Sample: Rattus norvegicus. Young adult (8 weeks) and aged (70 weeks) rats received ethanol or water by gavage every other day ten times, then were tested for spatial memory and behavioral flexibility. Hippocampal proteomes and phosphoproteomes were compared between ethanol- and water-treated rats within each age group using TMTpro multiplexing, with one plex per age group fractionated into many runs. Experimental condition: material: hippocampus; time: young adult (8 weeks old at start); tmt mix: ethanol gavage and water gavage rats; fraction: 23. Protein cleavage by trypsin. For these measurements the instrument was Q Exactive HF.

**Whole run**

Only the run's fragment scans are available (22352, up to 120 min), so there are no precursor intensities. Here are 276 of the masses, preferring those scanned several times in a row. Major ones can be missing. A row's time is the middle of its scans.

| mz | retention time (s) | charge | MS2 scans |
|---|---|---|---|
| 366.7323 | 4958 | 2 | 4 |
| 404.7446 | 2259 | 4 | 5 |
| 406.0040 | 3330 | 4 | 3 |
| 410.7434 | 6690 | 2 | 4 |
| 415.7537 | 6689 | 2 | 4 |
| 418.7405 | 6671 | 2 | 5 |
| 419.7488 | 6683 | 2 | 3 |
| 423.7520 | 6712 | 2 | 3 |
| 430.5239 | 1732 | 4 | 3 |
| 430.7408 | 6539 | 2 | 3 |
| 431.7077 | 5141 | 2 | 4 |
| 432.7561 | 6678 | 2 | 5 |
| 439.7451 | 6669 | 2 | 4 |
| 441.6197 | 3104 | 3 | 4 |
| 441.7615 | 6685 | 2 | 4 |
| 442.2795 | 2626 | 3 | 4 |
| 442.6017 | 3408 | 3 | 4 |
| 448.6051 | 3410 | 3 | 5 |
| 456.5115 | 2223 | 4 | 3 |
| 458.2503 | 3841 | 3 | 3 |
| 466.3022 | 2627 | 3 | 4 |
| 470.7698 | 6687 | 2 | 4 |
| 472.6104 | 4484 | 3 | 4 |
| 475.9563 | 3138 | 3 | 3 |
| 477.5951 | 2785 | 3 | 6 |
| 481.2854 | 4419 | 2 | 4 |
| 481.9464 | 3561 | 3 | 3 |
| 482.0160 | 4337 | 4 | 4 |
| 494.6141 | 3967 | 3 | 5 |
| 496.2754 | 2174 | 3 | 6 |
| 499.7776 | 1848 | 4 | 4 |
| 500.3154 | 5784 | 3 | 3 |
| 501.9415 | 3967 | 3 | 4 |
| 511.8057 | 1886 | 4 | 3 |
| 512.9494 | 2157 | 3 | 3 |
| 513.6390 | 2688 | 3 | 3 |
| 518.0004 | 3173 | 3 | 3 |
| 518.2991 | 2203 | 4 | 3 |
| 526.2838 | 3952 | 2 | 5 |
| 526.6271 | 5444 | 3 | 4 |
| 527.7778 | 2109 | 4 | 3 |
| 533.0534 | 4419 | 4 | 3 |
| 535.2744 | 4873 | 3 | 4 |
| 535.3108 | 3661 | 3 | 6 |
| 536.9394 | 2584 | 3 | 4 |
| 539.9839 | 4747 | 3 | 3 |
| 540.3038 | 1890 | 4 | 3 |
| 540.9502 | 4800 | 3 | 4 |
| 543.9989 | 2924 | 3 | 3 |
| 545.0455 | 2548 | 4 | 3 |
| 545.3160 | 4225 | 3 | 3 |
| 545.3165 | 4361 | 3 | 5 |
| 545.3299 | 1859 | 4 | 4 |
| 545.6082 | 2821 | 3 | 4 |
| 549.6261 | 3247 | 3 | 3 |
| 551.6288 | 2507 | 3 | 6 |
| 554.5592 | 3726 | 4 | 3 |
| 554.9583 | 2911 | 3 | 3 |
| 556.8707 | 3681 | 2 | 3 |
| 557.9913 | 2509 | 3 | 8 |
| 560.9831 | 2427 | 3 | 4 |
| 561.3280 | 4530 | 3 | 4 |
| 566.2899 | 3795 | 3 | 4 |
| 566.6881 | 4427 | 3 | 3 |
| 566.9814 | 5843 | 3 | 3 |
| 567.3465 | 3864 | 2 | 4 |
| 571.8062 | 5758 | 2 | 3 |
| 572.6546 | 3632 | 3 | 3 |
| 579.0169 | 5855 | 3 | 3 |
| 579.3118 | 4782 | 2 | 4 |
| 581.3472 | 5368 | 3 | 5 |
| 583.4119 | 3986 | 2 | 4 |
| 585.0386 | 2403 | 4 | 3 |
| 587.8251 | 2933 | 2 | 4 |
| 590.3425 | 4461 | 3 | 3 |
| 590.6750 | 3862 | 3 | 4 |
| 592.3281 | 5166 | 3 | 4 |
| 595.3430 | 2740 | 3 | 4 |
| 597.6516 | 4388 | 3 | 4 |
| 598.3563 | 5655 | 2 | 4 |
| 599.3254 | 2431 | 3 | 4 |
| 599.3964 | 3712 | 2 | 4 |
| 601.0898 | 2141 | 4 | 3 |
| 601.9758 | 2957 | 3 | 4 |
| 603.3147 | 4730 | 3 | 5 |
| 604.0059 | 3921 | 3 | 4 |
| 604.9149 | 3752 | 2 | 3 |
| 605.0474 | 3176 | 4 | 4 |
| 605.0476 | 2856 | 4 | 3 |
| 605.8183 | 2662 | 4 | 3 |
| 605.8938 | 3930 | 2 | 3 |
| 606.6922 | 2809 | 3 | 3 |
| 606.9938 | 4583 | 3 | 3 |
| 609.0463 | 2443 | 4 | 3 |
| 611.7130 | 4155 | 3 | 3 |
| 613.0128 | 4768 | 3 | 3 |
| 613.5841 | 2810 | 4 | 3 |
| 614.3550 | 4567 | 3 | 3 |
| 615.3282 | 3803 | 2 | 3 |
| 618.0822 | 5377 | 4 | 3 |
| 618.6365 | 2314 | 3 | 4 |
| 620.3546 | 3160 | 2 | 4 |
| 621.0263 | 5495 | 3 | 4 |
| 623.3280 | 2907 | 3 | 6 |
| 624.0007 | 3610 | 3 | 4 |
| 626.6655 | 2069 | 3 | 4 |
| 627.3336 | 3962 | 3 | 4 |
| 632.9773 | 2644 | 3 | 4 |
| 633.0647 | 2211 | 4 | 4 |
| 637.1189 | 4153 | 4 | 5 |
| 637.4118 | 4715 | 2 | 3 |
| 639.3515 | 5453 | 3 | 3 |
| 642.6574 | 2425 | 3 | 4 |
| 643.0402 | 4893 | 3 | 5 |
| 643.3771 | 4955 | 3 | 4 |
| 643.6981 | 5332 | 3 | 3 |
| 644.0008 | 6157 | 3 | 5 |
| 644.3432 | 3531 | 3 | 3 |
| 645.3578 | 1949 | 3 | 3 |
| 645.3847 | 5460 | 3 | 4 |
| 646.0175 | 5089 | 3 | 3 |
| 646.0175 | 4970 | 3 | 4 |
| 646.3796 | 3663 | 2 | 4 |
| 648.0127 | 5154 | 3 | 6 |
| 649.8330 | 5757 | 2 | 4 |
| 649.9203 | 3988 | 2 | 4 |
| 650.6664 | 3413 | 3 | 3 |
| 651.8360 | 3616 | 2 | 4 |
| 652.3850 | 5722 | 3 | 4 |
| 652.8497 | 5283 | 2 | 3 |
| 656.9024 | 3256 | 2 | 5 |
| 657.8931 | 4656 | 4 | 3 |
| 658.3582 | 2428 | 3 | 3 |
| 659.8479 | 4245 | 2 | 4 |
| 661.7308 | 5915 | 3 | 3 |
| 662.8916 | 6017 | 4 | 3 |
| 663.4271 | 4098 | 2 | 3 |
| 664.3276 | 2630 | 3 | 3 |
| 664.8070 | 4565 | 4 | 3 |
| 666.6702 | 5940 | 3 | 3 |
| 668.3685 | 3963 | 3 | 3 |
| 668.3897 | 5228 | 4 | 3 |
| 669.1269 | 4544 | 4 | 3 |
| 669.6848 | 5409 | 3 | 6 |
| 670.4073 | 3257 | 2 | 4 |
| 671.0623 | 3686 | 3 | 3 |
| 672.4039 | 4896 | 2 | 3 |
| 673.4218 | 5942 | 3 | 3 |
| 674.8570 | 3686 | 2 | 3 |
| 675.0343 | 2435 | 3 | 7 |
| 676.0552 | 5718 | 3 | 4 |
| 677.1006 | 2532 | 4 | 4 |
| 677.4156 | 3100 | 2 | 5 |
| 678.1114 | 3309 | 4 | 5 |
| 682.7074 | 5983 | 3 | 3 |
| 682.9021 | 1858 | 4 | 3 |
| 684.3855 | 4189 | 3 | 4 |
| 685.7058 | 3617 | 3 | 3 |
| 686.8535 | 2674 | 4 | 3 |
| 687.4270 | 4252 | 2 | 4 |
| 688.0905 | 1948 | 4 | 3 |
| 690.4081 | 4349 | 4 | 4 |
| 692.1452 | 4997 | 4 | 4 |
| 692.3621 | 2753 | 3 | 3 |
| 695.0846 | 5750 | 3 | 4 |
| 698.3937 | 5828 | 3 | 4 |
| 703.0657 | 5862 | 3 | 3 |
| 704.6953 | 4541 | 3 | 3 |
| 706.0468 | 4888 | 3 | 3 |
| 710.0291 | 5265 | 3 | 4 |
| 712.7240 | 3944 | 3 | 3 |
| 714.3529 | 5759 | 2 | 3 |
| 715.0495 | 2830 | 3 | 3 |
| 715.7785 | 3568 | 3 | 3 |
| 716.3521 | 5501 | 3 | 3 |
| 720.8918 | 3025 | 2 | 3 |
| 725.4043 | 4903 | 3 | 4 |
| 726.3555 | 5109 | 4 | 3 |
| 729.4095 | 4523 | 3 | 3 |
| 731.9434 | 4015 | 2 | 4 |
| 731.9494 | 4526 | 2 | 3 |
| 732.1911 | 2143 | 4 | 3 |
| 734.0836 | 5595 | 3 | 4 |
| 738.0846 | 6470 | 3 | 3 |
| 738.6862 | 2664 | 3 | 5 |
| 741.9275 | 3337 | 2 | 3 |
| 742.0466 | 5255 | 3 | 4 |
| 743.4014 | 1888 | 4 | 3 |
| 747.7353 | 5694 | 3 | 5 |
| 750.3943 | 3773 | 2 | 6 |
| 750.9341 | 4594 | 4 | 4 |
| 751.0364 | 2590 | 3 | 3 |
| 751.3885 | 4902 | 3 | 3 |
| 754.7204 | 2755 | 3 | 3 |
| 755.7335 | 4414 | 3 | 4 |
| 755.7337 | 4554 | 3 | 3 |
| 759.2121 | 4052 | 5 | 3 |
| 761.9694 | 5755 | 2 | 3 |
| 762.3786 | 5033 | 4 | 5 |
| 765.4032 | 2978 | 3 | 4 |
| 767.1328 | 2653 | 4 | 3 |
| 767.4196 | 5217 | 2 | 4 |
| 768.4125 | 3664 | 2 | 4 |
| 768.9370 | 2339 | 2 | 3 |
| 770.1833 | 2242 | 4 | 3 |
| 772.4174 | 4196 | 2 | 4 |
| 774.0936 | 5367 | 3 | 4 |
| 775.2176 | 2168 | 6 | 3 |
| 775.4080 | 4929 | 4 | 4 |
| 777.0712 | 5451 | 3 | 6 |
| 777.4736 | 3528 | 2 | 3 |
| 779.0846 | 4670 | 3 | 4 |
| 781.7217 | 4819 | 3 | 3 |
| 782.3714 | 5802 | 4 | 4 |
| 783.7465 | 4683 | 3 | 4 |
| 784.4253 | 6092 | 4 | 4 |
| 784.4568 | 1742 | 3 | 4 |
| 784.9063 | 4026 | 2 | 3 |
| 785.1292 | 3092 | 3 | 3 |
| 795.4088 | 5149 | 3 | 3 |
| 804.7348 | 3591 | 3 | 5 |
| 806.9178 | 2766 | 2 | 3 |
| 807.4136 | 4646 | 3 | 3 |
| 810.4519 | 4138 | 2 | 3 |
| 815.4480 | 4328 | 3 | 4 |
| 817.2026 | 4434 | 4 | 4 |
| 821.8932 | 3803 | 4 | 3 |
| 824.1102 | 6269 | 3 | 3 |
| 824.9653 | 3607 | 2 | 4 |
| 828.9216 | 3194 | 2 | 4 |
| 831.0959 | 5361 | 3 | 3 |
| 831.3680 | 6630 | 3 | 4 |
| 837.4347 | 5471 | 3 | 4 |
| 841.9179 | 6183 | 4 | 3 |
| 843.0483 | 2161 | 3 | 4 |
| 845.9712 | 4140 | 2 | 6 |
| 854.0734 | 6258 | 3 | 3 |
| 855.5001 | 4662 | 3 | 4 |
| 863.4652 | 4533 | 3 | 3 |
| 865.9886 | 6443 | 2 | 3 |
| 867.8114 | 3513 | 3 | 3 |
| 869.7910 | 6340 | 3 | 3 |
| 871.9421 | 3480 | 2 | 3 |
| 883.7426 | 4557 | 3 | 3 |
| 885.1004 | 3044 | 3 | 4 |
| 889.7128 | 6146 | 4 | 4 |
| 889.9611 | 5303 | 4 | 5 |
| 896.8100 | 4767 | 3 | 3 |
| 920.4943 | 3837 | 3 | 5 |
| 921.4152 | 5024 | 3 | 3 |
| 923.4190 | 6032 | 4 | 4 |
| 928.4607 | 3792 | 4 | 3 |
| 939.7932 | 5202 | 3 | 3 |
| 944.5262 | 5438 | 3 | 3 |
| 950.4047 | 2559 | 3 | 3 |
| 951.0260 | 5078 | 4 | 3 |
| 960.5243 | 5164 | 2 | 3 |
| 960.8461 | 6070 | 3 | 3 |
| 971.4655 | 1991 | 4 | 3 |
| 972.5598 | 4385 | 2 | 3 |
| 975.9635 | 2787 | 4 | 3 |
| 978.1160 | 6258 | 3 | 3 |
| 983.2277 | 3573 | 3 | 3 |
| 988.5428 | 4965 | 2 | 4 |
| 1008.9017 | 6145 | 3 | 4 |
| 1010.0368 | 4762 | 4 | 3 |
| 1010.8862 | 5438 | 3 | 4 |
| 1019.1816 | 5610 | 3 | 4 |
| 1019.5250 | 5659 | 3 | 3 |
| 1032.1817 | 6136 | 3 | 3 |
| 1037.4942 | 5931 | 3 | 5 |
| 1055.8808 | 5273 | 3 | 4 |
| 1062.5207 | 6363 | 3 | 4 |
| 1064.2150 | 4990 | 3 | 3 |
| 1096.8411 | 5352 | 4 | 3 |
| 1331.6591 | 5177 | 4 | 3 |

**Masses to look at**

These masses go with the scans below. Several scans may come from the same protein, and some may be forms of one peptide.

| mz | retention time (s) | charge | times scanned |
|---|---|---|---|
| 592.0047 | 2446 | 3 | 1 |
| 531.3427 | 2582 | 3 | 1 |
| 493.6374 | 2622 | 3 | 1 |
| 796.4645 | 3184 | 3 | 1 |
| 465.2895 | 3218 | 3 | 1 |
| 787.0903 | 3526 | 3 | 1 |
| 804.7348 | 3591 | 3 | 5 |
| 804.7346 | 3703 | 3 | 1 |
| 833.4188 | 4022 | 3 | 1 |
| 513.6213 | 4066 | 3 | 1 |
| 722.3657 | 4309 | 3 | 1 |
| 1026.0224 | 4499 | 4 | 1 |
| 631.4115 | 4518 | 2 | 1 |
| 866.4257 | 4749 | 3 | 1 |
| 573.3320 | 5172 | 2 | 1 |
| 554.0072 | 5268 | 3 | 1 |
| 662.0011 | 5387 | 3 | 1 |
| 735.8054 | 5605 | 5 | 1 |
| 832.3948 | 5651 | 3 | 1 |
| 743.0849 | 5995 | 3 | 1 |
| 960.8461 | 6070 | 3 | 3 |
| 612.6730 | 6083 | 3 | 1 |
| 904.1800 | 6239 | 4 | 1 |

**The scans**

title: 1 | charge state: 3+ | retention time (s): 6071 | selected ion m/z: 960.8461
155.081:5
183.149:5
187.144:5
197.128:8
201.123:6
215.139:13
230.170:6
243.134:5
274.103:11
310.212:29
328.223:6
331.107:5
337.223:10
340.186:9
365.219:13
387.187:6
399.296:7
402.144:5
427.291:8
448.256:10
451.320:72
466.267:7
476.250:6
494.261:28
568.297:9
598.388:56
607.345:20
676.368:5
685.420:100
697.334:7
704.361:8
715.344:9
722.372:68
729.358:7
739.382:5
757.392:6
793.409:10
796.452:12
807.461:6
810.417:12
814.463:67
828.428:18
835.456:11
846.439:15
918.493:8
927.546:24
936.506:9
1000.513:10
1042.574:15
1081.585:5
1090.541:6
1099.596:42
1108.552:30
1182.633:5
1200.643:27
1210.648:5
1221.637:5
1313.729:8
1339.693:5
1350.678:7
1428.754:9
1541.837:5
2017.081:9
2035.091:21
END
Top hit: LTLVC[+57.0215]STAPGPLELDLTGDLESFK[+304.2071]
Match probability: 99%
Alternative assignments: none close
Peak labels: 155.08 PG internal, 187.14 a2, 197.13 b2-H2O, 215.14 b2, 243.13 LE internal, 274.10 TGD internal, 310.21 b3-H2O, 328.22 b3, 340.19 PLE internal, 365.22 PGPL internal, 387.19 DLTG internal, 399.30 a4, 427.29 b4, 451.32 y1, 494.26 PGPLE internal, 568.30 PLELD internal, 598.39 y2, 607.35 PGPLEL internal, 685.42 y3, 757.39 b7-H2O, 796.45 y4-H2O, 814.46 y4, 828.43 b8-H2O, 846.44 b8, 927.55 y5, 1000.51 b10, 1042.57 y6, 1081.59 y7-H2O, 1099.60 y7, 1182.63 y8-H2O, 1200.64 y8, 1210.65 b12, 1313.73 y9, 1339.69 b13, 1428.75 y10, 1541.84 y11, 2017.08 y16-H2O, 2035.09 y16

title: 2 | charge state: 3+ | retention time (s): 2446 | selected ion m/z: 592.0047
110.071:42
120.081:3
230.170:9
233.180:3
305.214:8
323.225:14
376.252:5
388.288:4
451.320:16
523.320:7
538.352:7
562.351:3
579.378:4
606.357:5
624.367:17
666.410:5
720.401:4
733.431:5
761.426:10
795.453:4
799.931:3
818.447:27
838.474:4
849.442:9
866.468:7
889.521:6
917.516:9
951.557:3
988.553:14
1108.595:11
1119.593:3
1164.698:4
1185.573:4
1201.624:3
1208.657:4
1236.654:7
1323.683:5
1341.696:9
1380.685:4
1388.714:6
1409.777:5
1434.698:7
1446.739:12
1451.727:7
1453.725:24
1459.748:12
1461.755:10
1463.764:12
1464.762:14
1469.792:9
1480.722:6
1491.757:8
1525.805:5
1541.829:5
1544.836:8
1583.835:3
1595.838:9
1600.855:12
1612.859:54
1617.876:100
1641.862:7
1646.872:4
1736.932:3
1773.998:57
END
Top hit: [+304.2071]-FREEIEQSK[+304.2071]
Match probability: 90%
Alternative assignments: none close
Peak labels: 120.08 F immonium, 305.21 cleaved tag, 451.32 y1, 538.35 y2, 666.41 y3, 720.40 b3-NH3, 795.45 y4, 838.47 a4, 849.44 b4-NH3, 866.47 b4, 1108.60 b6, 1208.66 a7, 1236.65 b7, 1323.68 b8, 1774.00 p

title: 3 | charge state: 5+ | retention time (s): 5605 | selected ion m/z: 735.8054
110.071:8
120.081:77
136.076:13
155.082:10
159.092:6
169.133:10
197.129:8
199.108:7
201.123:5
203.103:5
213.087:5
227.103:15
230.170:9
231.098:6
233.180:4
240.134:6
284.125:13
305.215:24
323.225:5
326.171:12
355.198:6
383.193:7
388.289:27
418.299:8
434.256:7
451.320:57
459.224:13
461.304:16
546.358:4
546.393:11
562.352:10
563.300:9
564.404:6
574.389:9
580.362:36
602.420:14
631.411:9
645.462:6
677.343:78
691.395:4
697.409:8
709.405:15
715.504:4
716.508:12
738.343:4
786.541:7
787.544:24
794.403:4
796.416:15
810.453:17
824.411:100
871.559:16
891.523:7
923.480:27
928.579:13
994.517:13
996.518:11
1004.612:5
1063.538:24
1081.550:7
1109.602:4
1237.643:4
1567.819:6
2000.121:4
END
Top hit: [+304.2071]-EENFVASVGPEVIK[+304.2071]PVFDLGETEEK[+304.2071]
Match probability: 99%
Alternative assignments: none close
Peak labels: 120.08 F immonium, 155.08 GP internal, 169.13 PV-CO internal, 197.13 PV internal, 199.11 PE-CO internal, 203.10 ET-CO internal, 213.09 ET-H2O internal, 227.10 PE internal, 231.10 ET internal, 284.13 GPE internal, 305.22 cleaved tag, 326.17 PEV internal, 383.19 VGPE internal, 434.26 b1, 451.32 y1, 459.22 PVFD internal, 546.39 IK[+304.2071] internal, 562.35 y2-H2O, 563.30 b2, 580.36 y2, 645.46 VIK[+304.2071] internal, 677.34 b3, 691.40 y3-H2O, 709.41 y3, 796.42 a4, 810.45 y4, 824.41 b4, 871.56 PEVIK[+304.2071] internal, 923.48 b5, 994.52 b6, 996.52 y6, 1063.54 b7-H2O, 1081.55 b7, 1109.60 y7, 1237.64 b9, 1567.82 y11, 2000.12 y12

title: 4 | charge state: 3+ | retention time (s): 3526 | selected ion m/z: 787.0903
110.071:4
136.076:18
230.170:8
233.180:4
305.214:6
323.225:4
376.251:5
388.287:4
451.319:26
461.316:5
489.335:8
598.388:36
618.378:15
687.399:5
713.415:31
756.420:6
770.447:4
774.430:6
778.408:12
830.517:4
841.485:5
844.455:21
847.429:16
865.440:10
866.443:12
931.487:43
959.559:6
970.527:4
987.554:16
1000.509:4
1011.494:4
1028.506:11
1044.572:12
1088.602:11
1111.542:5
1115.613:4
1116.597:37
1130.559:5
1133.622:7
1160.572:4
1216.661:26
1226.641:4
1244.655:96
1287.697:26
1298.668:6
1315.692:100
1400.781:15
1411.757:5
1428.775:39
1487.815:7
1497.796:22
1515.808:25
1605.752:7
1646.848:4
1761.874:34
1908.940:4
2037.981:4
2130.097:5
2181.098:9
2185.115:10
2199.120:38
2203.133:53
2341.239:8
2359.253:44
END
Top hit: [+304.2071]-RPTQAEEQALSMDFK[+304.2071]
Match probability: 99%
Alternative assignments: none close
Peak labels: 305.21 cleaved tag, 451.32 y1, 461.32 b1, 598.39 y2, 713.42 y3, 770.45 b4-NH3, 841.49 b5-NH3, 844.46 y4, 931.49 y5, 959.56 a6, 970.53 b6-NH3, 987.55 b6, 1044.57 y6, 1088.60 a7, 1115.61 y7, 1116.60 b7, 1216.66 a8, 1226.64 b8-H2O, 1244.66 b8, 1287.70 a9, 1298.67 b9-NH3, 1315.69 b9, 1400.78 a10, 1411.76 b10-NH3, 1428.78 b10, 1487.82 a11, 1497.80 b11-H2O, 1515.81 b11, 1646.85 b12, 1761.87 b13, 1908.94 b14, 2359.25 p

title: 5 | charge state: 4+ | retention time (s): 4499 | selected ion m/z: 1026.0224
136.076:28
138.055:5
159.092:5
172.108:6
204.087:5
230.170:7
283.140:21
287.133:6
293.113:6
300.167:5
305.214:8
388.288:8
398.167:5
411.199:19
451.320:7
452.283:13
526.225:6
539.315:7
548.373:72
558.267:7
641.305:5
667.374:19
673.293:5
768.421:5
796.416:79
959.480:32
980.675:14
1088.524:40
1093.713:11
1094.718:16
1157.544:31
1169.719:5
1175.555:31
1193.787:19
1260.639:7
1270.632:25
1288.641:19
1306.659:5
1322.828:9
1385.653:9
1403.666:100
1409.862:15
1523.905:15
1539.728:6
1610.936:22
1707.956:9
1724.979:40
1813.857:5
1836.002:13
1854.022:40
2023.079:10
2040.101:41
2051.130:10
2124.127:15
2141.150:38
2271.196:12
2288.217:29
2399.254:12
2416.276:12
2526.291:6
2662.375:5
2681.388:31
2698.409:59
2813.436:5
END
Top hit: [+304.2071]-FSQEYESIDPGQQFTWENSNSEVNK[+304.2071]PK[+304.2071]
Match probability: 99%
Alternative assignments: none close
Peak labels: 136.08 Y immonium, 159.09 W immonium, 283.14 PGQ internal, 293.11 EY internal, 305.21 cleaved tag, 398.17 DPGQ internal, 411.20 PGQQ internal, 451.32 y1, 452.28 b1, 539.32 b2, 548.37 y2, 558.27 PGQQF internal, 667.37 b3, 768.42 a4, 796.42 b4, 959.48 b5, 980.68 y3, 1088.52 b6, 1094.72 y4, 1157.54 b7-H2O, 1175.56 b7, 1193.79 y5, 1260.64 a8, 1270.63 b8-H2O, 1288.64 b8, 1322.83 y6, 1385.65 b9-H2O, 1403.67 b9, 1409.86 y7, 1523.91 y8, 1539.73 b11-H2O, 1610.94 y9, 1707.96 y10-NH3, 1724.98 y10, 1813.86 b13, 1836.00 y11-H2O, 1854.02 y11, 2023.08 y12-NH3, 2040.10 y12, 2124.13 y13-NH3, 2141.15 y13, 2271.20 y14-NH3, 2288.22 y14, 2399.25 y15-NH3, 2416.28 y15, 2681.39 y18-NH3, 2698.41 y18, 2813.44 y19

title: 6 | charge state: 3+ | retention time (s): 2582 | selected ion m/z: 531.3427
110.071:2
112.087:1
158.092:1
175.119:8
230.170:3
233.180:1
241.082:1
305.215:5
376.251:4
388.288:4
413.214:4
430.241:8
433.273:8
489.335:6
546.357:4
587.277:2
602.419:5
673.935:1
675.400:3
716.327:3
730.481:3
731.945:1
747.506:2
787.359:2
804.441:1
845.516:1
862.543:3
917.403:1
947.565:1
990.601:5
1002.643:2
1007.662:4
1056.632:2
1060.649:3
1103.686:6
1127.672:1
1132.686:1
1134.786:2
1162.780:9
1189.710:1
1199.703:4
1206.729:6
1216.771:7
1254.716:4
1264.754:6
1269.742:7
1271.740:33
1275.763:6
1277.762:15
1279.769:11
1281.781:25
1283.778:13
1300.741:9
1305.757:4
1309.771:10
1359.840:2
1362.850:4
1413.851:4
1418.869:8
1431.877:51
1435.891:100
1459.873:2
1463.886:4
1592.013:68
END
Top hit: [+304.2071]-ALLQK[+304.2071]PSAR
Match probability: 90%
Alternative assignments: none close
Peak labels: 112.09 R-NH3 immonium, 158.09 y1-NH3, 175.12 y1, 305.22 cleaved tag, 376.25 b1, 413.21 y4-NH3, 430.24 y4, 489.34 b2, 602.42 b3, 673.94 b7²⁺, 730.48 b4, 845.52 y5-NH3, 862.54 y5, 990.60 y6, 1103.69 y7, 1134.79 a5, 1162.78 b5, 1216.77 y8, 1592.01 p

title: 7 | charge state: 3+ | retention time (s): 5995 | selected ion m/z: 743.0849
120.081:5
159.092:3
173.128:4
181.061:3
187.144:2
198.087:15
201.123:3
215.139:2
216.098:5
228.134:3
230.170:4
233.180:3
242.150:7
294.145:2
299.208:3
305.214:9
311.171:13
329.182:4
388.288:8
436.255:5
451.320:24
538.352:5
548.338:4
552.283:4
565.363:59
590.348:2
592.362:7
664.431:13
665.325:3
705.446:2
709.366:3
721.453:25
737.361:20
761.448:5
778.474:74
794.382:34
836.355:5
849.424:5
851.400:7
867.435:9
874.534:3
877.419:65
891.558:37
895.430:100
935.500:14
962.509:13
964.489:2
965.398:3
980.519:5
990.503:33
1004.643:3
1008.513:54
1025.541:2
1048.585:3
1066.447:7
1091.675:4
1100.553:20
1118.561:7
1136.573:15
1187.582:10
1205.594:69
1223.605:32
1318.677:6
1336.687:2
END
Top hit: [+304.2071]-MDWGTLQSILGGVNK[+304.2071]
Match probability: 99%
Alternative assignments: none close
Peak labels: 159.09 W immonium, 173.13 SI-CO internal, 187.14 TL-CO internal, 198.09 QS-H2O internal, 201.12 SI internal, 215.14 TL internal, 216.10 QS internal, 228.13 LGG internal, 242.15 LQ internal, 305.21 cleaved tag, 311.17 LQS-H2O internal, 329.18 LQS internal, 436.26 b1, 451.32 y1, 548.34 y2-NH3, 565.36 y2, 664.43 y3, 709.37 a3, 721.45 y4, 737.36 b3, 761.45 y5-NH3, 778.47 y5, 794.38 b4, 867.44 a5, 874.53 y6-NH3, 877.42 b5-H2O, 891.56 y6, 895.43 b5, 980.52 a6, 990.50 b6-H2O, 1004.64 y7, 1008.51 b6, 1091.68 y8, 1118.56 b7-H2O, 1136.57 b7, 1205.59 b8-H2O, 1223.61 b8, 1318.68 b9-H2O, 1336.69 b9

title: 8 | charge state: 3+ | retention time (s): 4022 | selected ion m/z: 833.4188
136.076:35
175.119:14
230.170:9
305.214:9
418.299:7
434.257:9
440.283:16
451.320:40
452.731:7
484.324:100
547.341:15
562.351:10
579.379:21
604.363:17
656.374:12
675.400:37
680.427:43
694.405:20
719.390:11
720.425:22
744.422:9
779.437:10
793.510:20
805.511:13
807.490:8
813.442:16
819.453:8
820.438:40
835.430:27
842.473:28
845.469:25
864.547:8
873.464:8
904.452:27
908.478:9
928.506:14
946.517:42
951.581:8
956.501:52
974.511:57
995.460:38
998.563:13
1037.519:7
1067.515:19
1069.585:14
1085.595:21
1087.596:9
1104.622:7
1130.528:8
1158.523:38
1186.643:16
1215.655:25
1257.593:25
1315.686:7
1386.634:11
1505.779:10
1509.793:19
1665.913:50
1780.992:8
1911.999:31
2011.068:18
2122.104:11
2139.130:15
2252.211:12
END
Top hit: [+304.2071]-EIGAC[+57.0215]C[+57.0215]YVEC[+57.0215]SALTQK[+304.2071] at M+1
Match probability: 99%
Alternative assignments: none close
Peak labels: 136.08 Y immonium, 305.21 cleaved tag, 434.26 b1, 451.32 y1, 547.34 b2, 562.35 y2-NH3, 579.38 y2, 604.36 b3, 675.40 b4, 680.43 y3, 793.51 y4, 835.43 b5, 864.55 y5, 951.58 y6, 995.46 b6, 1130.53 a7, 1158.52 b7, 1257.59 b8, 1386.63 b9

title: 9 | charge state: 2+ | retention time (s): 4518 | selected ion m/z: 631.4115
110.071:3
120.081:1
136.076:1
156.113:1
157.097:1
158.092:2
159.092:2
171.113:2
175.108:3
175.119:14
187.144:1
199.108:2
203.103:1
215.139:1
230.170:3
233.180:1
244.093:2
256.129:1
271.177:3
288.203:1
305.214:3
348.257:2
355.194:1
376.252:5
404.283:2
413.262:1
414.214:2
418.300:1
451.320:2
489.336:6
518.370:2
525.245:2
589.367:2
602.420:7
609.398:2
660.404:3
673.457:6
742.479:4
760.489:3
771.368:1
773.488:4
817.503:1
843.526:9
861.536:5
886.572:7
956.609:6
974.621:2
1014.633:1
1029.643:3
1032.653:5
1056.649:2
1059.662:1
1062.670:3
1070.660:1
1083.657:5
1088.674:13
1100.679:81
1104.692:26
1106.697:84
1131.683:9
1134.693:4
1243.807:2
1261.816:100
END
Top hit: [+304.2071]-ALIASTILR
Match probability: 99%
Alternative assignments: none close
Peak labels: 158.09 y1-NH3, 175.12 y1, 271.18 y2-NH3, 288.20 y2, 305.21 cleaved tag, 348.26 a1, 376.25 b1, 489.34 b2, 589.37 y5, 602.42 b3, 660.40 y6, 673.46 b4, 742.48 b5-H2O, 760.49 b5, 773.49 y7, 843.53 b6-H2O, 861.54 b6, 886.57 y8, 956.61 b7-H2O, 974.62 b7, 1261.82 p

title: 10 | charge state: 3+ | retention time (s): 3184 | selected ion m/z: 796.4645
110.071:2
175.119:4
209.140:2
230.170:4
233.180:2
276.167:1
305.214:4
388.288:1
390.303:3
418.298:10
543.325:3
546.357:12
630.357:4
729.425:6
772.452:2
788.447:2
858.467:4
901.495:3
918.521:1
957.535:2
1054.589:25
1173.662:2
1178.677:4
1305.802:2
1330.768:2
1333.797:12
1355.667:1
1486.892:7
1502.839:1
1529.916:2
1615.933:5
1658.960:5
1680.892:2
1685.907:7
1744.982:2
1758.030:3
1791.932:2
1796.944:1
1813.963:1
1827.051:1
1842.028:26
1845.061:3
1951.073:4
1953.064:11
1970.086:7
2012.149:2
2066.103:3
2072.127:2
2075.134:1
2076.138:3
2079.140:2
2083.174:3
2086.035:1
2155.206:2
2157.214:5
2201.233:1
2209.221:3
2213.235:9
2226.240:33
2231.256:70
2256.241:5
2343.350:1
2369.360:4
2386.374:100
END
Top hit: [+304.2071]-IQPEEK[+304.2071]PVEVSPAVTR
Match probability: 99%
Alternative assignments: none close
Peak labels: 175.12 y1, 276.17 y2, 305.21 cleaved tag, 390.30 a1, 418.30 b1, 543.33 y5, 546.36 b2, 630.36 y6, 729.43 y7, 772.45 b4, 788.45 PEEK[+304.2071] internal, 858.47 y8, 901.50 b5, 957.54 y9, 1054.59 y10, 1305.80 a6, 1333.80 b6, 1486.89 y11, 1529.92 b8, 1615.93 y12, 1658.96 b9, 1744.98 y13, 1758.03 b10, 1827.05 b11-H2O, 1842.03 y14, 1845.06 b11, 1953.06 y15-NH3, 1970.09 y15

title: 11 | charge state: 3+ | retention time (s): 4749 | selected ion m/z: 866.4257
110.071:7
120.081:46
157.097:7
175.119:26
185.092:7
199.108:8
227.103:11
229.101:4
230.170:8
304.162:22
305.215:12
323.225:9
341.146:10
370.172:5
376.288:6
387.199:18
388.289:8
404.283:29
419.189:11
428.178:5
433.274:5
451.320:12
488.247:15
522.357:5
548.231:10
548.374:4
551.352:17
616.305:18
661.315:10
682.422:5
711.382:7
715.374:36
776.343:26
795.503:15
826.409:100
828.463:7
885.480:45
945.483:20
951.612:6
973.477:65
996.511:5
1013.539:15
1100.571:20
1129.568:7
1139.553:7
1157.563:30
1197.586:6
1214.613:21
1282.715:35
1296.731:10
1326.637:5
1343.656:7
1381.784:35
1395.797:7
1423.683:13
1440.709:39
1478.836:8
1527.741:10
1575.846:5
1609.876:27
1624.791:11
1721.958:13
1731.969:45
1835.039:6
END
Top hit: [+304.2071]-VFC[+57.0215]DFPSPENSQGIVQTPDR
Match probability: 99%
Alternative assignments: none close
Peak labels: 120.08 F immonium, 157.10 PS-CO internal, 175.12 y1, 185.09 PS internal, 199.11 TP internal, 227.10 PE internal, 305.22 cleaved tag, 341.15 PEN internal, 370.17 y3-NH3, 376.29 a1, 387.20 y3, 404.28 b1, 428.18 SPEN internal, 488.25 y4, 551.35 b2, 616.31 y5, 711.38 b3, 715.37 y6, 826.41 b4, 828.46 y7, 885.48 y8, 945.48 a5, 973.48 b5, 996.51 y9-NH3, 1013.54 y9, 1100.57 y10, 1129.57 a7, 1139.55 b7-H2O, 1157.56 b7, 1197.59 y11-NH3, 1214.61 y11, 1326.64 y12-NH3, 1343.66 y12, 1423.68 y13-NH3, 1440.71 y13, 1527.74 y14, 1624.79 y15

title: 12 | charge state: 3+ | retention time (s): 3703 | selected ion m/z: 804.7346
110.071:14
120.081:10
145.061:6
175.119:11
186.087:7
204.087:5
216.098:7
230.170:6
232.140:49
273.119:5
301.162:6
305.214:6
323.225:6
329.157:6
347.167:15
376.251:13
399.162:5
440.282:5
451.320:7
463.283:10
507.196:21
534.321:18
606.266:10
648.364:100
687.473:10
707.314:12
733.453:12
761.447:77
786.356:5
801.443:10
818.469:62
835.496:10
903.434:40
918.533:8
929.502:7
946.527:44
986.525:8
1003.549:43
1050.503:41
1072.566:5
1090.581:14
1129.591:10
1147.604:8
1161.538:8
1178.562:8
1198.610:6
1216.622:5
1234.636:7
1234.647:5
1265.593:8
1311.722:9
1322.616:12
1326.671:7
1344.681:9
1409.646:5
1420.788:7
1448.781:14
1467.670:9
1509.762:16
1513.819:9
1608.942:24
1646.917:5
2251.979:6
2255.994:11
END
Top hit: [+304.2071]-ASANLGQGSGSQFVPTVC[+57.0215]N[+0.9840]GR
Match probability: 99%
Alternative assignments: none close
Peak labels: 120.08 F immonium, 145.06 GS internal, 175.12 y1, 186.09 AN internal, 216.10 SQ internal, 232.14 y2, 273.12 SAN internal, 305.21 cleaved tag, 329.16 y3-H2O, 347.17 y3, 376.25 b1, 463.28 b2, 507.20 y4, 534.32 b3, 606.27 y5, 648.36 b4, 707.31 y6, 733.45 a5, 761.45 b5, 786.36 y7-H2O, 801.44 b6-NH3, 818.47 b6, 903.43 y8, 918.53 a7, 929.50 b7-NH3, 946.53 b7, 986.53 b8-NH3, 1003.55 b8, 1050.50 y9, 1072.57 b9-H2O, 1090.58 b9, 1129.59 b10-H2O, 1147.60 b10, 1161.54 y10-NH3, 1178.56 y10, 1216.62 b11-H2O, 1234.64 b11, 1265.59 y11, 1322.62 y12, 1344.68 b12-H2O, 1409.65 y13, 1509.76 b13

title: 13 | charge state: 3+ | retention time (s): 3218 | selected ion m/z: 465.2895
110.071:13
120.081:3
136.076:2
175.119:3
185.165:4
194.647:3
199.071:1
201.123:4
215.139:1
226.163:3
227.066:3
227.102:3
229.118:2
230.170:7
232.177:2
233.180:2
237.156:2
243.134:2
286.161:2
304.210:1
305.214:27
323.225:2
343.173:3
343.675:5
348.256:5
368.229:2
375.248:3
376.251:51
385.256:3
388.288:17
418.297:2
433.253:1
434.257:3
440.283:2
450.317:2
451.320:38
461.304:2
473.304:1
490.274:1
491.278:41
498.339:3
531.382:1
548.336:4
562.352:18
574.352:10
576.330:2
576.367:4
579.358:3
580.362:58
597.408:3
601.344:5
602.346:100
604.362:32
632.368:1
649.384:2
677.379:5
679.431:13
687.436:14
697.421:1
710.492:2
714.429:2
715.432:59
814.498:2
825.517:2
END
Top hit: [+304.2071]-APELVEK[+304.2071]
Match probability: 99%
Alternative assignments: none close
Peak labels: 201.12 VE-CO internal, 215.14 EL-CO internal, 226.16 y1²⁺, 227.10 PE internal, 229.12 VE internal, 243.13 EL internal, 305.21 cleaved tag, 348.26 a1, 376.25 b1, 451.32 y1, 473.30 b2, 562.35 y2-H2O, 574.35 a3, 580.36 y2, 602.35 b3, 679.43 y3, 687.44 a4, 697.42 b4-H2O, 715.43 b4, 814.50 b5

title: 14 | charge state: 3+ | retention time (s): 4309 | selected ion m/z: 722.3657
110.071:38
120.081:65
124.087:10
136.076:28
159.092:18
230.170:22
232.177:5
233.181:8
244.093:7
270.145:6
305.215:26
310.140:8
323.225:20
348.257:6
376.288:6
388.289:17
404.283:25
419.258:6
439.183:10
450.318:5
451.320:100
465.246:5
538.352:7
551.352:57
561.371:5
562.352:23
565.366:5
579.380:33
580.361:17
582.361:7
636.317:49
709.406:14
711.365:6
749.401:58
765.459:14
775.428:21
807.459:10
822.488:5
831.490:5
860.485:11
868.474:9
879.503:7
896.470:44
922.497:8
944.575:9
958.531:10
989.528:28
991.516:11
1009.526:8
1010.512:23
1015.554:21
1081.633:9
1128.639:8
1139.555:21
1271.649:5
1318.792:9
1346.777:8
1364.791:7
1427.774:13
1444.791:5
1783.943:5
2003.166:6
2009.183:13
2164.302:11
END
Top hit: [+304.2071]-SEDLFNEM[+15.9949]NWQK[+304.2071]
Match probability: 99%
Alternative assignments: none close
Peak labels: 120.08 F immonium, 159.09 W immonium, 244.09 NE internal, 305.22 cleaved tag, 451.32 y1, 561.37 y2-H2O, 562.35 y2-NH3, 579.38 y2, 636.32 b3, 749.40 b4, 765.46 y3, 868.47 a5, 879.50 y4, 896.47 b5, 1010.51 b6, 1139.56 b7

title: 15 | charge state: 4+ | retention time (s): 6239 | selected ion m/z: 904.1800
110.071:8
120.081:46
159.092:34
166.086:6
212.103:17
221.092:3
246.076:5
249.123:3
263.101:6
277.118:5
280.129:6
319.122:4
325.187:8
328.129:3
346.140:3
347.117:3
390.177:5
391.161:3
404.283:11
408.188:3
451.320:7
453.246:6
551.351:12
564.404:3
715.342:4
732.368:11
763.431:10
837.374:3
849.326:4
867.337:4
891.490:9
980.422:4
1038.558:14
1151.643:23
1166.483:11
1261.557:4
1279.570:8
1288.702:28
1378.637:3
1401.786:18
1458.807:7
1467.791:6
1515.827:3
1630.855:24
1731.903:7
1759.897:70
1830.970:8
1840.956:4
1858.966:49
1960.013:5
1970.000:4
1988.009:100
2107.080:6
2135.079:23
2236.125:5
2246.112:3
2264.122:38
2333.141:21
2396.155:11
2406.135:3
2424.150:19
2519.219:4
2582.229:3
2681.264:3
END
Top hit: [+304.2071]-VFPDQFIHLGGDEVEFEC[+57.0215]WASNPNIQNF
Match probability: 99%
Alternative assignments: none close
Peak labels: 110.07 H immonium, 120.08 F immonium, 159.09 W immonium, 166.09 y1, 212.10 NP internal, 249.12 EF-CO internal, 263.10 y2-NH3, 277.12 EF internal, 280.13 y2, 319.12 C[+57.0215]W-CO internal, 325.19 PNI internal, 347.12 C[+57.0215]W internal, 390.18 y3-H2O, 391.16 y3-NH3, 404.28 b1, 408.19 y3, 453.25 PNIQ internal, 551.35 b2, 715.34 y6-NH3, 732.37 y6, 763.43 b4, 891.49 b5, 1038.56 b6, 1151.64 b7, 1279.57 y22-H2O²⁺, 1288.70 b8, 1401.79 b9, 1458.81 b10, 1515.83 b11, 1630.86 b12, 1731.90 a13, 1759.90 b13, 1830.97 a14, 1840.96 b14-H2O, 1858.97 b14, 1960.01 a15, 1970.00 b15-H2O, 1988.01 b15, 2107.08 a16, 2135.08 b16, 2236.13 a17, 2246.11 b17-H2O, 2264.12 b17, 2396.16 a18, 2406.14 b18-H2O, 2424.15 b18, 2681.26 b20

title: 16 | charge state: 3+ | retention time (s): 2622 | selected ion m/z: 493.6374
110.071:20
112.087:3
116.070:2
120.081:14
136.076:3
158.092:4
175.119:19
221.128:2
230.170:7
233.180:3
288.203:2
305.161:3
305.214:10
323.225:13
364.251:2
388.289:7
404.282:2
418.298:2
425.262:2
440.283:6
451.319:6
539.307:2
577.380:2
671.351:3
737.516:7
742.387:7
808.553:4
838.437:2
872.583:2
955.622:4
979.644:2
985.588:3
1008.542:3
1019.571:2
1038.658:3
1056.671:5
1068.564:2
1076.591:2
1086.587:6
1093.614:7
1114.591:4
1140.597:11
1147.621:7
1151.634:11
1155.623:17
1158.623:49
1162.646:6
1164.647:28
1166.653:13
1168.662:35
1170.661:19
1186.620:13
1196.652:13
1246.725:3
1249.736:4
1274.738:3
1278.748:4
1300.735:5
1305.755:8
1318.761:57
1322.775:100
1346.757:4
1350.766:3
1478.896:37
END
Top hit: [+304.2071]-K[+304.2071]AFTTFR
Match probability: 90%
Alternative assignments: none close
Peak labels: 112.09 R-NH3 immonium, 120.08 F immonium, 158.09 y1-NH3, 175.12 y1, 305.16 y2-NH3, 305.21 cleaved tag, 671.35 y5, 737.52 b1, 742.39 y6, 808.55 b2, 955.62 b3, 1038.66 b4-H2O, 1056.67 b4, 1478.90 p

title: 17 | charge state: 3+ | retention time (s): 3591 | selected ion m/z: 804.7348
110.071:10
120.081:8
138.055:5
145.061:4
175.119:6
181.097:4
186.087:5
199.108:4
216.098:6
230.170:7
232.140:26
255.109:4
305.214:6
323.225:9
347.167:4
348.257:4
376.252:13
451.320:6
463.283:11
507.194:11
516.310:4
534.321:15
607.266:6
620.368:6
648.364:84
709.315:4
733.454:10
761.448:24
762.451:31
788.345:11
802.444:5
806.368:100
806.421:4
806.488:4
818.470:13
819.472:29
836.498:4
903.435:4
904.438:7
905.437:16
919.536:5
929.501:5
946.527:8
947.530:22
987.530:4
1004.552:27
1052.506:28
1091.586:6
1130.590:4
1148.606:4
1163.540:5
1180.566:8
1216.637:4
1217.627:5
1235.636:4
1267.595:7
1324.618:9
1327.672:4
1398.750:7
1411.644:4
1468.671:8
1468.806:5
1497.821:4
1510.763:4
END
Same precursor as scan 12, but 2 min earlier. Shared peaks include scan 12's b5, b6, b7, y1, y2, y3, y4 and y8.
Top hit: [+304.2071]-ASANLGQGSGSQFVPTVC[+57.0215]N[+0.9840]GR
Match probability: 99%
Alternative assignments: none close
Peak labels: 120.08 F immonium, 175.12 y1, 232.14 y2, 305.21 cleaved tag, 347.17 y3, 348.26 a1, 376.25 b1, 463.28 b2, 507.19 y4, 516.31 b3-H2O, 534.32 b3, 620.37 a4, 648.36 b4, 733.45 a5, 761.45 b5, 818.47 b6, 903.44 y8, 929.50 b7-NH3, 946.53 b7

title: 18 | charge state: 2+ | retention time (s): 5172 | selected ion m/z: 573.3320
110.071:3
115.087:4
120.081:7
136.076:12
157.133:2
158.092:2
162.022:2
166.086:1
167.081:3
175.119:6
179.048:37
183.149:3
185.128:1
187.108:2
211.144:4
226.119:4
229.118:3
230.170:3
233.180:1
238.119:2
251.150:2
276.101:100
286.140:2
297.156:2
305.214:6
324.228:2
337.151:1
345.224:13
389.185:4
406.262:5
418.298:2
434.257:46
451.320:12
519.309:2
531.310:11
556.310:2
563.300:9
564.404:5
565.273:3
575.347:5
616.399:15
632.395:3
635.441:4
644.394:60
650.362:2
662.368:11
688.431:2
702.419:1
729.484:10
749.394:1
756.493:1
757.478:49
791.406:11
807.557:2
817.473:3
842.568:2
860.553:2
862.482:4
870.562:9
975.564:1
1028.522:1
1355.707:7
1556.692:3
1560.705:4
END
Top hit: [+304.2071]-EPIILPC[+57.0215]
Match probability: 50%
Alternative assignments: [+304.2071]-EPLLLPC[+57.0215], probability 50%
Leucine and isoleucine cannot be told apart here.
Peak labels (first sequence): 179.05 y1, 183.15 PI-CO internal, 211.14 PI internal, 276.10 y2, 305.21 cleaved tag, 324.23 PII internal, 389.19 y3, 406.26 a1, 434.26 b1, 531.31 b2, 616.40 a3, 644.39 b3, 729.48 a4, 757.48 b4, 842.57 a5, 870.56 b5

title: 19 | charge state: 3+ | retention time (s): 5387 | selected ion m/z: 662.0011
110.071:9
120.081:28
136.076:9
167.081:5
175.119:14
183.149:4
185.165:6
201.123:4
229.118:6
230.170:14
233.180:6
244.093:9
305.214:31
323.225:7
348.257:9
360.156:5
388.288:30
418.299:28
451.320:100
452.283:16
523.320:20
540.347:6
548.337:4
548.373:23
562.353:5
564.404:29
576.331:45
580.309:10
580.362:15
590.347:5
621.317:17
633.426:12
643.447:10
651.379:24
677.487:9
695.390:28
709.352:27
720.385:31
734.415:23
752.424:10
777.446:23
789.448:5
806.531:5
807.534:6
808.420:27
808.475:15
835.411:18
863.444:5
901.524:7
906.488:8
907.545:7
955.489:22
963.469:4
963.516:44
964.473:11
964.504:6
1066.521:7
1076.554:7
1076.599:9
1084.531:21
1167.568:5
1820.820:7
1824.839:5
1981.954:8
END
Top hit: [+304.2071]-FAQTM[+15.9949]EFVEEYLR at M+1
Match probability: 99%
Alternative assignments: none close
Peak labels: 120.08 F immonium, 136.08 Y immonium, 175.12 y1, 305.21 cleaved tag, 452.28 b1, 523.32 b2, 580.31 y4, 651.38 b3, 709.35 y5, 734.42 b4-H2O, 752.42 b4, 808.42 y6, 955.49 y7, 964.50 b6-CH4SO, 1066.52 y8-H2O, 1084.53 y8, 1167.57 y9-CH4SO

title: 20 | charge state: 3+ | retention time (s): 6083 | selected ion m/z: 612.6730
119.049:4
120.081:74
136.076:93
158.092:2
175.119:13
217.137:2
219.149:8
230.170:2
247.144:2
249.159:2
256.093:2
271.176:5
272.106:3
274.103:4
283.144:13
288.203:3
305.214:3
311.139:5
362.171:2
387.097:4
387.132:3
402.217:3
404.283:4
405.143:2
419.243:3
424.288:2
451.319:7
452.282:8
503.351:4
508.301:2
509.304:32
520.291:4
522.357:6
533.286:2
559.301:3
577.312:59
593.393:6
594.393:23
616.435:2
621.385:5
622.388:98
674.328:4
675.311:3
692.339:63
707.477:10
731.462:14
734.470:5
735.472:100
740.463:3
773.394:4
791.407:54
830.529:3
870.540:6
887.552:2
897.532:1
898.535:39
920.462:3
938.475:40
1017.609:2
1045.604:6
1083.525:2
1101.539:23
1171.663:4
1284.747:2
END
Top hit: [+304.2071]-FGLIYFVDGTMIR
Match probability: 99%
Alternative assignments: none close
Peak labels: 120.08 F immonium, 136.08 Y immonium, 158.09 y1-NH3, 175.12 y1, 219.15 FV-CO internal, 247.14 FV internal, 256.09 DGT-H2O internal, 271.18 y2-NH3, 274.10 DGT internal, 283.14 YF-CO internal, 288.20 y2, 305.21 cleaved tag, 311.14 YF internal, 362.17 FVD internal, 402.22 y3-NH3, 405.14 DGTM internal, 419.24 y3, 424.29 a1, 452.28 b1, 509.30 b2, 520.29 y4, 559.30 y5-H2O, 577.31 y5, 594.39 a3, 622.39 b3, 674.33 y6-H2O, 675.31 y6-NH3, 692.34 y6, 707.48 a4, 735.47 b4, 773.39 y7-H2O, 791.41 y7, 870.54 a5, 898.54 b5, 920.46 y8-H2O, 938.48 y8, 1017.61 a6, 1045.60 b6, 1083.53 y9-H2O, 1101.54 y9

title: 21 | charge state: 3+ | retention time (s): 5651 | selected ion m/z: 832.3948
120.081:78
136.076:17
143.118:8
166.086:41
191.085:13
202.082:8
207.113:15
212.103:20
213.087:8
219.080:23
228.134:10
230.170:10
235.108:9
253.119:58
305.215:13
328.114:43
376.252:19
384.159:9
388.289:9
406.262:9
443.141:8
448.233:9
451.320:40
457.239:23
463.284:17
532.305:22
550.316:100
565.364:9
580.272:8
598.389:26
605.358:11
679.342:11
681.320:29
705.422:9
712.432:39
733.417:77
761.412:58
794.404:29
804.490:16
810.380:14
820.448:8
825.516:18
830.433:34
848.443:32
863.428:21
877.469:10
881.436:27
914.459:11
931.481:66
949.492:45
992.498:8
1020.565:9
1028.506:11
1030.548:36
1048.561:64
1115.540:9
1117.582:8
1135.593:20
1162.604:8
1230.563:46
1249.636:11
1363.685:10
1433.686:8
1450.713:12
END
Top hit: [+304.2071]-ASSPNSTVSNNSTEGFGGIMSF
Match probability: 99%
Alternative assignments: none close
Peak labels: 120.08 F immonium, 166.09 y1, 191.09 MS-CO internal, 202.08 NS internal, 212.10 PN internal, 219.08 MS internal, 228.13 GGI internal, 235.11 y2-H2O, 253.12 y2, 305.22 cleaved tag, 376.25 b1, 384.16 y3, 463.28 b2, 532.31 b3-H2O, 550.32 b3, 733.42 a5, 761.41 b5, 820.45 a6, 830.43 b6-H2O, 848.44 b6, 931.48 b7-H2O, 949.49 b7, 1020.57 a8, 1030.55 b8-H2O, 1048.56 b8, 1117.58 b9-H2O, 1135.59 b9, 1249.64 b10, 1363.69 b11, 1433.69 b12-NH3, 1450.71 b12

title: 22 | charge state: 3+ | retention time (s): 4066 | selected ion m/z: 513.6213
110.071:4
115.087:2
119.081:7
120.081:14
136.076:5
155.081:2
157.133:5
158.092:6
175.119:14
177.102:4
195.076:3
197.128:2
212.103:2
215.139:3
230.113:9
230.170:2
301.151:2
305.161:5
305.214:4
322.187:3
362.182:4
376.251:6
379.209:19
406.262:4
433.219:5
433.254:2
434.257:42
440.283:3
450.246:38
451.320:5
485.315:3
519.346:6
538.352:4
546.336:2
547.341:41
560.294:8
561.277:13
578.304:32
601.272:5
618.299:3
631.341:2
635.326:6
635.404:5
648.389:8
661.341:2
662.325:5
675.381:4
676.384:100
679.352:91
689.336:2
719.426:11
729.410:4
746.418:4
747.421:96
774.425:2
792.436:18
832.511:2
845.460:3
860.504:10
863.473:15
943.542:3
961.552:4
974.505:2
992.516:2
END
Top hit: [+304.2071]-EIEAITQAGFR
Match probability: 99%
Alternative assignments: none close
Peak labels: 120.08 F immonium, 158.09 y1-NH3, 175.12 y1, 197.13 IT-H2O internal, 212.10 TQ-H2O internal, 215.14 IT internal, 230.11 TQ internal, 301.15 TQA internal, 305.16 y2-NH3, 305.21 cleaved tag, 322.19 y2, 362.18 y3-NH3, 379.21 y3, 406.26 a1, 433.22 y4-NH3, 434.26 b1, 450.25 y4, 519.35 a2, 547.34 b2, 561.28 y5-NH3, 578.30 y5, 648.39 a3, 661.34 y6-H2O, 662.33 y6-NH3, 676.38 b3, 679.35 y6, 719.43 a4, 729.41 b4-H2O, 747.42 b4, 774.43 y7-H2O, 792.44 y7, 832.51 a5, 845.46 y8-H2O, 860.50 b5, 863.47 y8, 943.54 b6-H2O, 961.55 b6, 974.51 y9-H2O, 992.52 y9

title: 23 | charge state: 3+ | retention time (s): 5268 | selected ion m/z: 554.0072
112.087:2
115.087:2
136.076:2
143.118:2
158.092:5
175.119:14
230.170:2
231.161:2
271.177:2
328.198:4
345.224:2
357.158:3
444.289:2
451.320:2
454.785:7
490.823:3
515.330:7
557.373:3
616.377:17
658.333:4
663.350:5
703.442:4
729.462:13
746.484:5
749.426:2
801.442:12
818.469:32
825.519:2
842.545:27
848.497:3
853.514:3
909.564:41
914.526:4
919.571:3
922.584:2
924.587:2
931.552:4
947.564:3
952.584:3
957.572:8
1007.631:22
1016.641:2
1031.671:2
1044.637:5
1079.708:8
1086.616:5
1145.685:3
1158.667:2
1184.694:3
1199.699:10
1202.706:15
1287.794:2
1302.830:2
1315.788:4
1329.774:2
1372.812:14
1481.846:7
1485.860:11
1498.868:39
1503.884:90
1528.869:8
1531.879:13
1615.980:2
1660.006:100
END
Top hit: [+304.2071]-RLEDILTGLGLR
Match probability: 99%
Alternative assignments: none close
Peak labels: 112.09 R-NH3 immonium, 158.09 y1-NH3, 175.12 y1, 231.16 b1²⁺, 271.18 y2-NH3, 328.20 y3-NH3, 345.22 y3, 515.33 y5, 557.37 b2-NH3, 616.38 y6, 703.44 b3, 729.46 y7, 801.44 b4-NH3, 818.47 b4, 825.52 y8-NH3, 842.55 y8, 914.53 b5-NH3, 931.55 b5, 957.57 y9, 1016.64 a6, 1044.64 b6, 1086.62 y10, 1145.69 b7, 1184.69 b8-H2O, 1199.70 y11, 1202.71 b8, 1287.79 a9, 1315.79 b9, 1372.81 b10, 1660.01 p

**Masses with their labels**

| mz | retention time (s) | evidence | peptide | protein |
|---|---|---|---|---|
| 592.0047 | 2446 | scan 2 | [+304.2071]-FREEIEQSK[+304.2071] | Numa1 |
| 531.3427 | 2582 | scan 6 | [+304.2071]-ALLQK[+304.2071]PSAR | Grm2 |
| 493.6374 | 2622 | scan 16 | [+304.2071]-K[+304.2071]AFTTFR | Itpr1 |
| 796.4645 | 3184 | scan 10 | [+304.2071]-IQPEEK[+304.2071]PVEVSPAVTR | Spart |
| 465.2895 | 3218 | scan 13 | [+304.2071]-APELVEK[+304.2071] | Gprin3 |
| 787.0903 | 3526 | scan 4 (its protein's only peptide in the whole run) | [+304.2071]-RPTQAEEQALSMDFK[+304.2071] | Cyb561 (rests on one peptide) |
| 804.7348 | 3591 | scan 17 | [+304.2071]-ASANLGQGSGSQFVPTVC[+57.0215]N[+0.9840]GR | Grm2 |
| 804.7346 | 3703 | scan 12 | [+304.2071]-ASANLGQGSGSQFVPTVC[+57.0215]N[+0.9840]GR | Grm2 |
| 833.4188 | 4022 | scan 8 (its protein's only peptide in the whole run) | [+304.2071]-EIGAC[+57.0215]C[+57.0215]YVEC[+57.0215]SALTQK[+304.2071] at M+1 | Rhoq (rests on one peptide) |
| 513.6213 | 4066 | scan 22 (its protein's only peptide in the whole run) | [+304.2071]-EIEAITQAGFR | Hexa (rests on one peptide) |
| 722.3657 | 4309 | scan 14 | [+304.2071]-SEDLFNEM[+15.9949]NWQK[+304.2071] | Itpr1 |
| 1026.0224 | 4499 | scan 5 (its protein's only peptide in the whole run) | [+304.2071]-FSQEYESIDPGQQFTWENSNSEVNK[+304.2071]PK[+304.2071] | Ptprf (rests on one peptide) |
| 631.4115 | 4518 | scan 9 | [+304.2071]-ALIASTILR | Itpr1 |
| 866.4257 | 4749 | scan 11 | [+304.2071]-VFC[+57.0215]DFPSPENSQGIVQTPDR | Gprin3 |
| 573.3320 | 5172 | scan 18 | [+304.2071]-EPIILPC[+57.0215] (I or L uncertain) | Trim9 |
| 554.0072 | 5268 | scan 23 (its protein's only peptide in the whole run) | [+304.2071]-RLEDILTGLGLR | Hdhd3 (rests on one peptide) |
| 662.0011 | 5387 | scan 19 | [+304.2071]-FAQTM[+15.9949]EFVEEYLR at M+1 | Itpr1 |
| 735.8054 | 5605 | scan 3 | [+304.2071]-EENFVASVGPEVIK[+304.2071]PVFDLGETEEK[+304.2071] | Madd |
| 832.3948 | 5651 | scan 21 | [+304.2071]-ASSPNSTVSNNSTEGFGGIMSF | Madd |
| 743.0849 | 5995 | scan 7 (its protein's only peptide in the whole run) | [+304.2071]-MDWGTLQSILGGVNK[+304.2071] | Gjb2 (rests on one peptide) |
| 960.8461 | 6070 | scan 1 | LTLVC[+57.0215]STAPGPLELDLTGDLESFK[+304.2071] | Arhgdia |
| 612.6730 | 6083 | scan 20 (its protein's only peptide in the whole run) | [+304.2071]-FGLIYFVDGTMIR | Tenm4 (rests on one peptide) |
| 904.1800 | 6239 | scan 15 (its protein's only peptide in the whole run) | [+304.2071]-VFPDQFIHLGGDEVEFEC[+57.0215]WASNPNIQNF | Hexb (rests on one peptide) |

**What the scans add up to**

- Scans 3 and 21: 2 peptides of MAP kinase-activating death domain protein (Madd, O08873). These scans cover residues 827-848 and 1092-1116 of its 1602 residues.
- Scans 6, 12 and 17: 2 peptides of Metabotropic glutamate receptor 2 (Grm2, P31421). These scans cover residues 256-264 and 842-862 of its 872 residues.
- Scans 9, 14, 16 and 19: 4 peptides of Inositol 1,4,5-trisphosphate-gated calcium channel ITPR1 (Itpr1, P29994). These scans cover residues 833-845, 1925-1931, 2247-2258 and 2335-2343 of its 2750 residues.
- Scans 11 and 13: 2 peptides of GPRIN family member 3 (Gprin3, A0ABK0LZG4). These scans cover residues 233-252 and 535-541 of its 812 residues.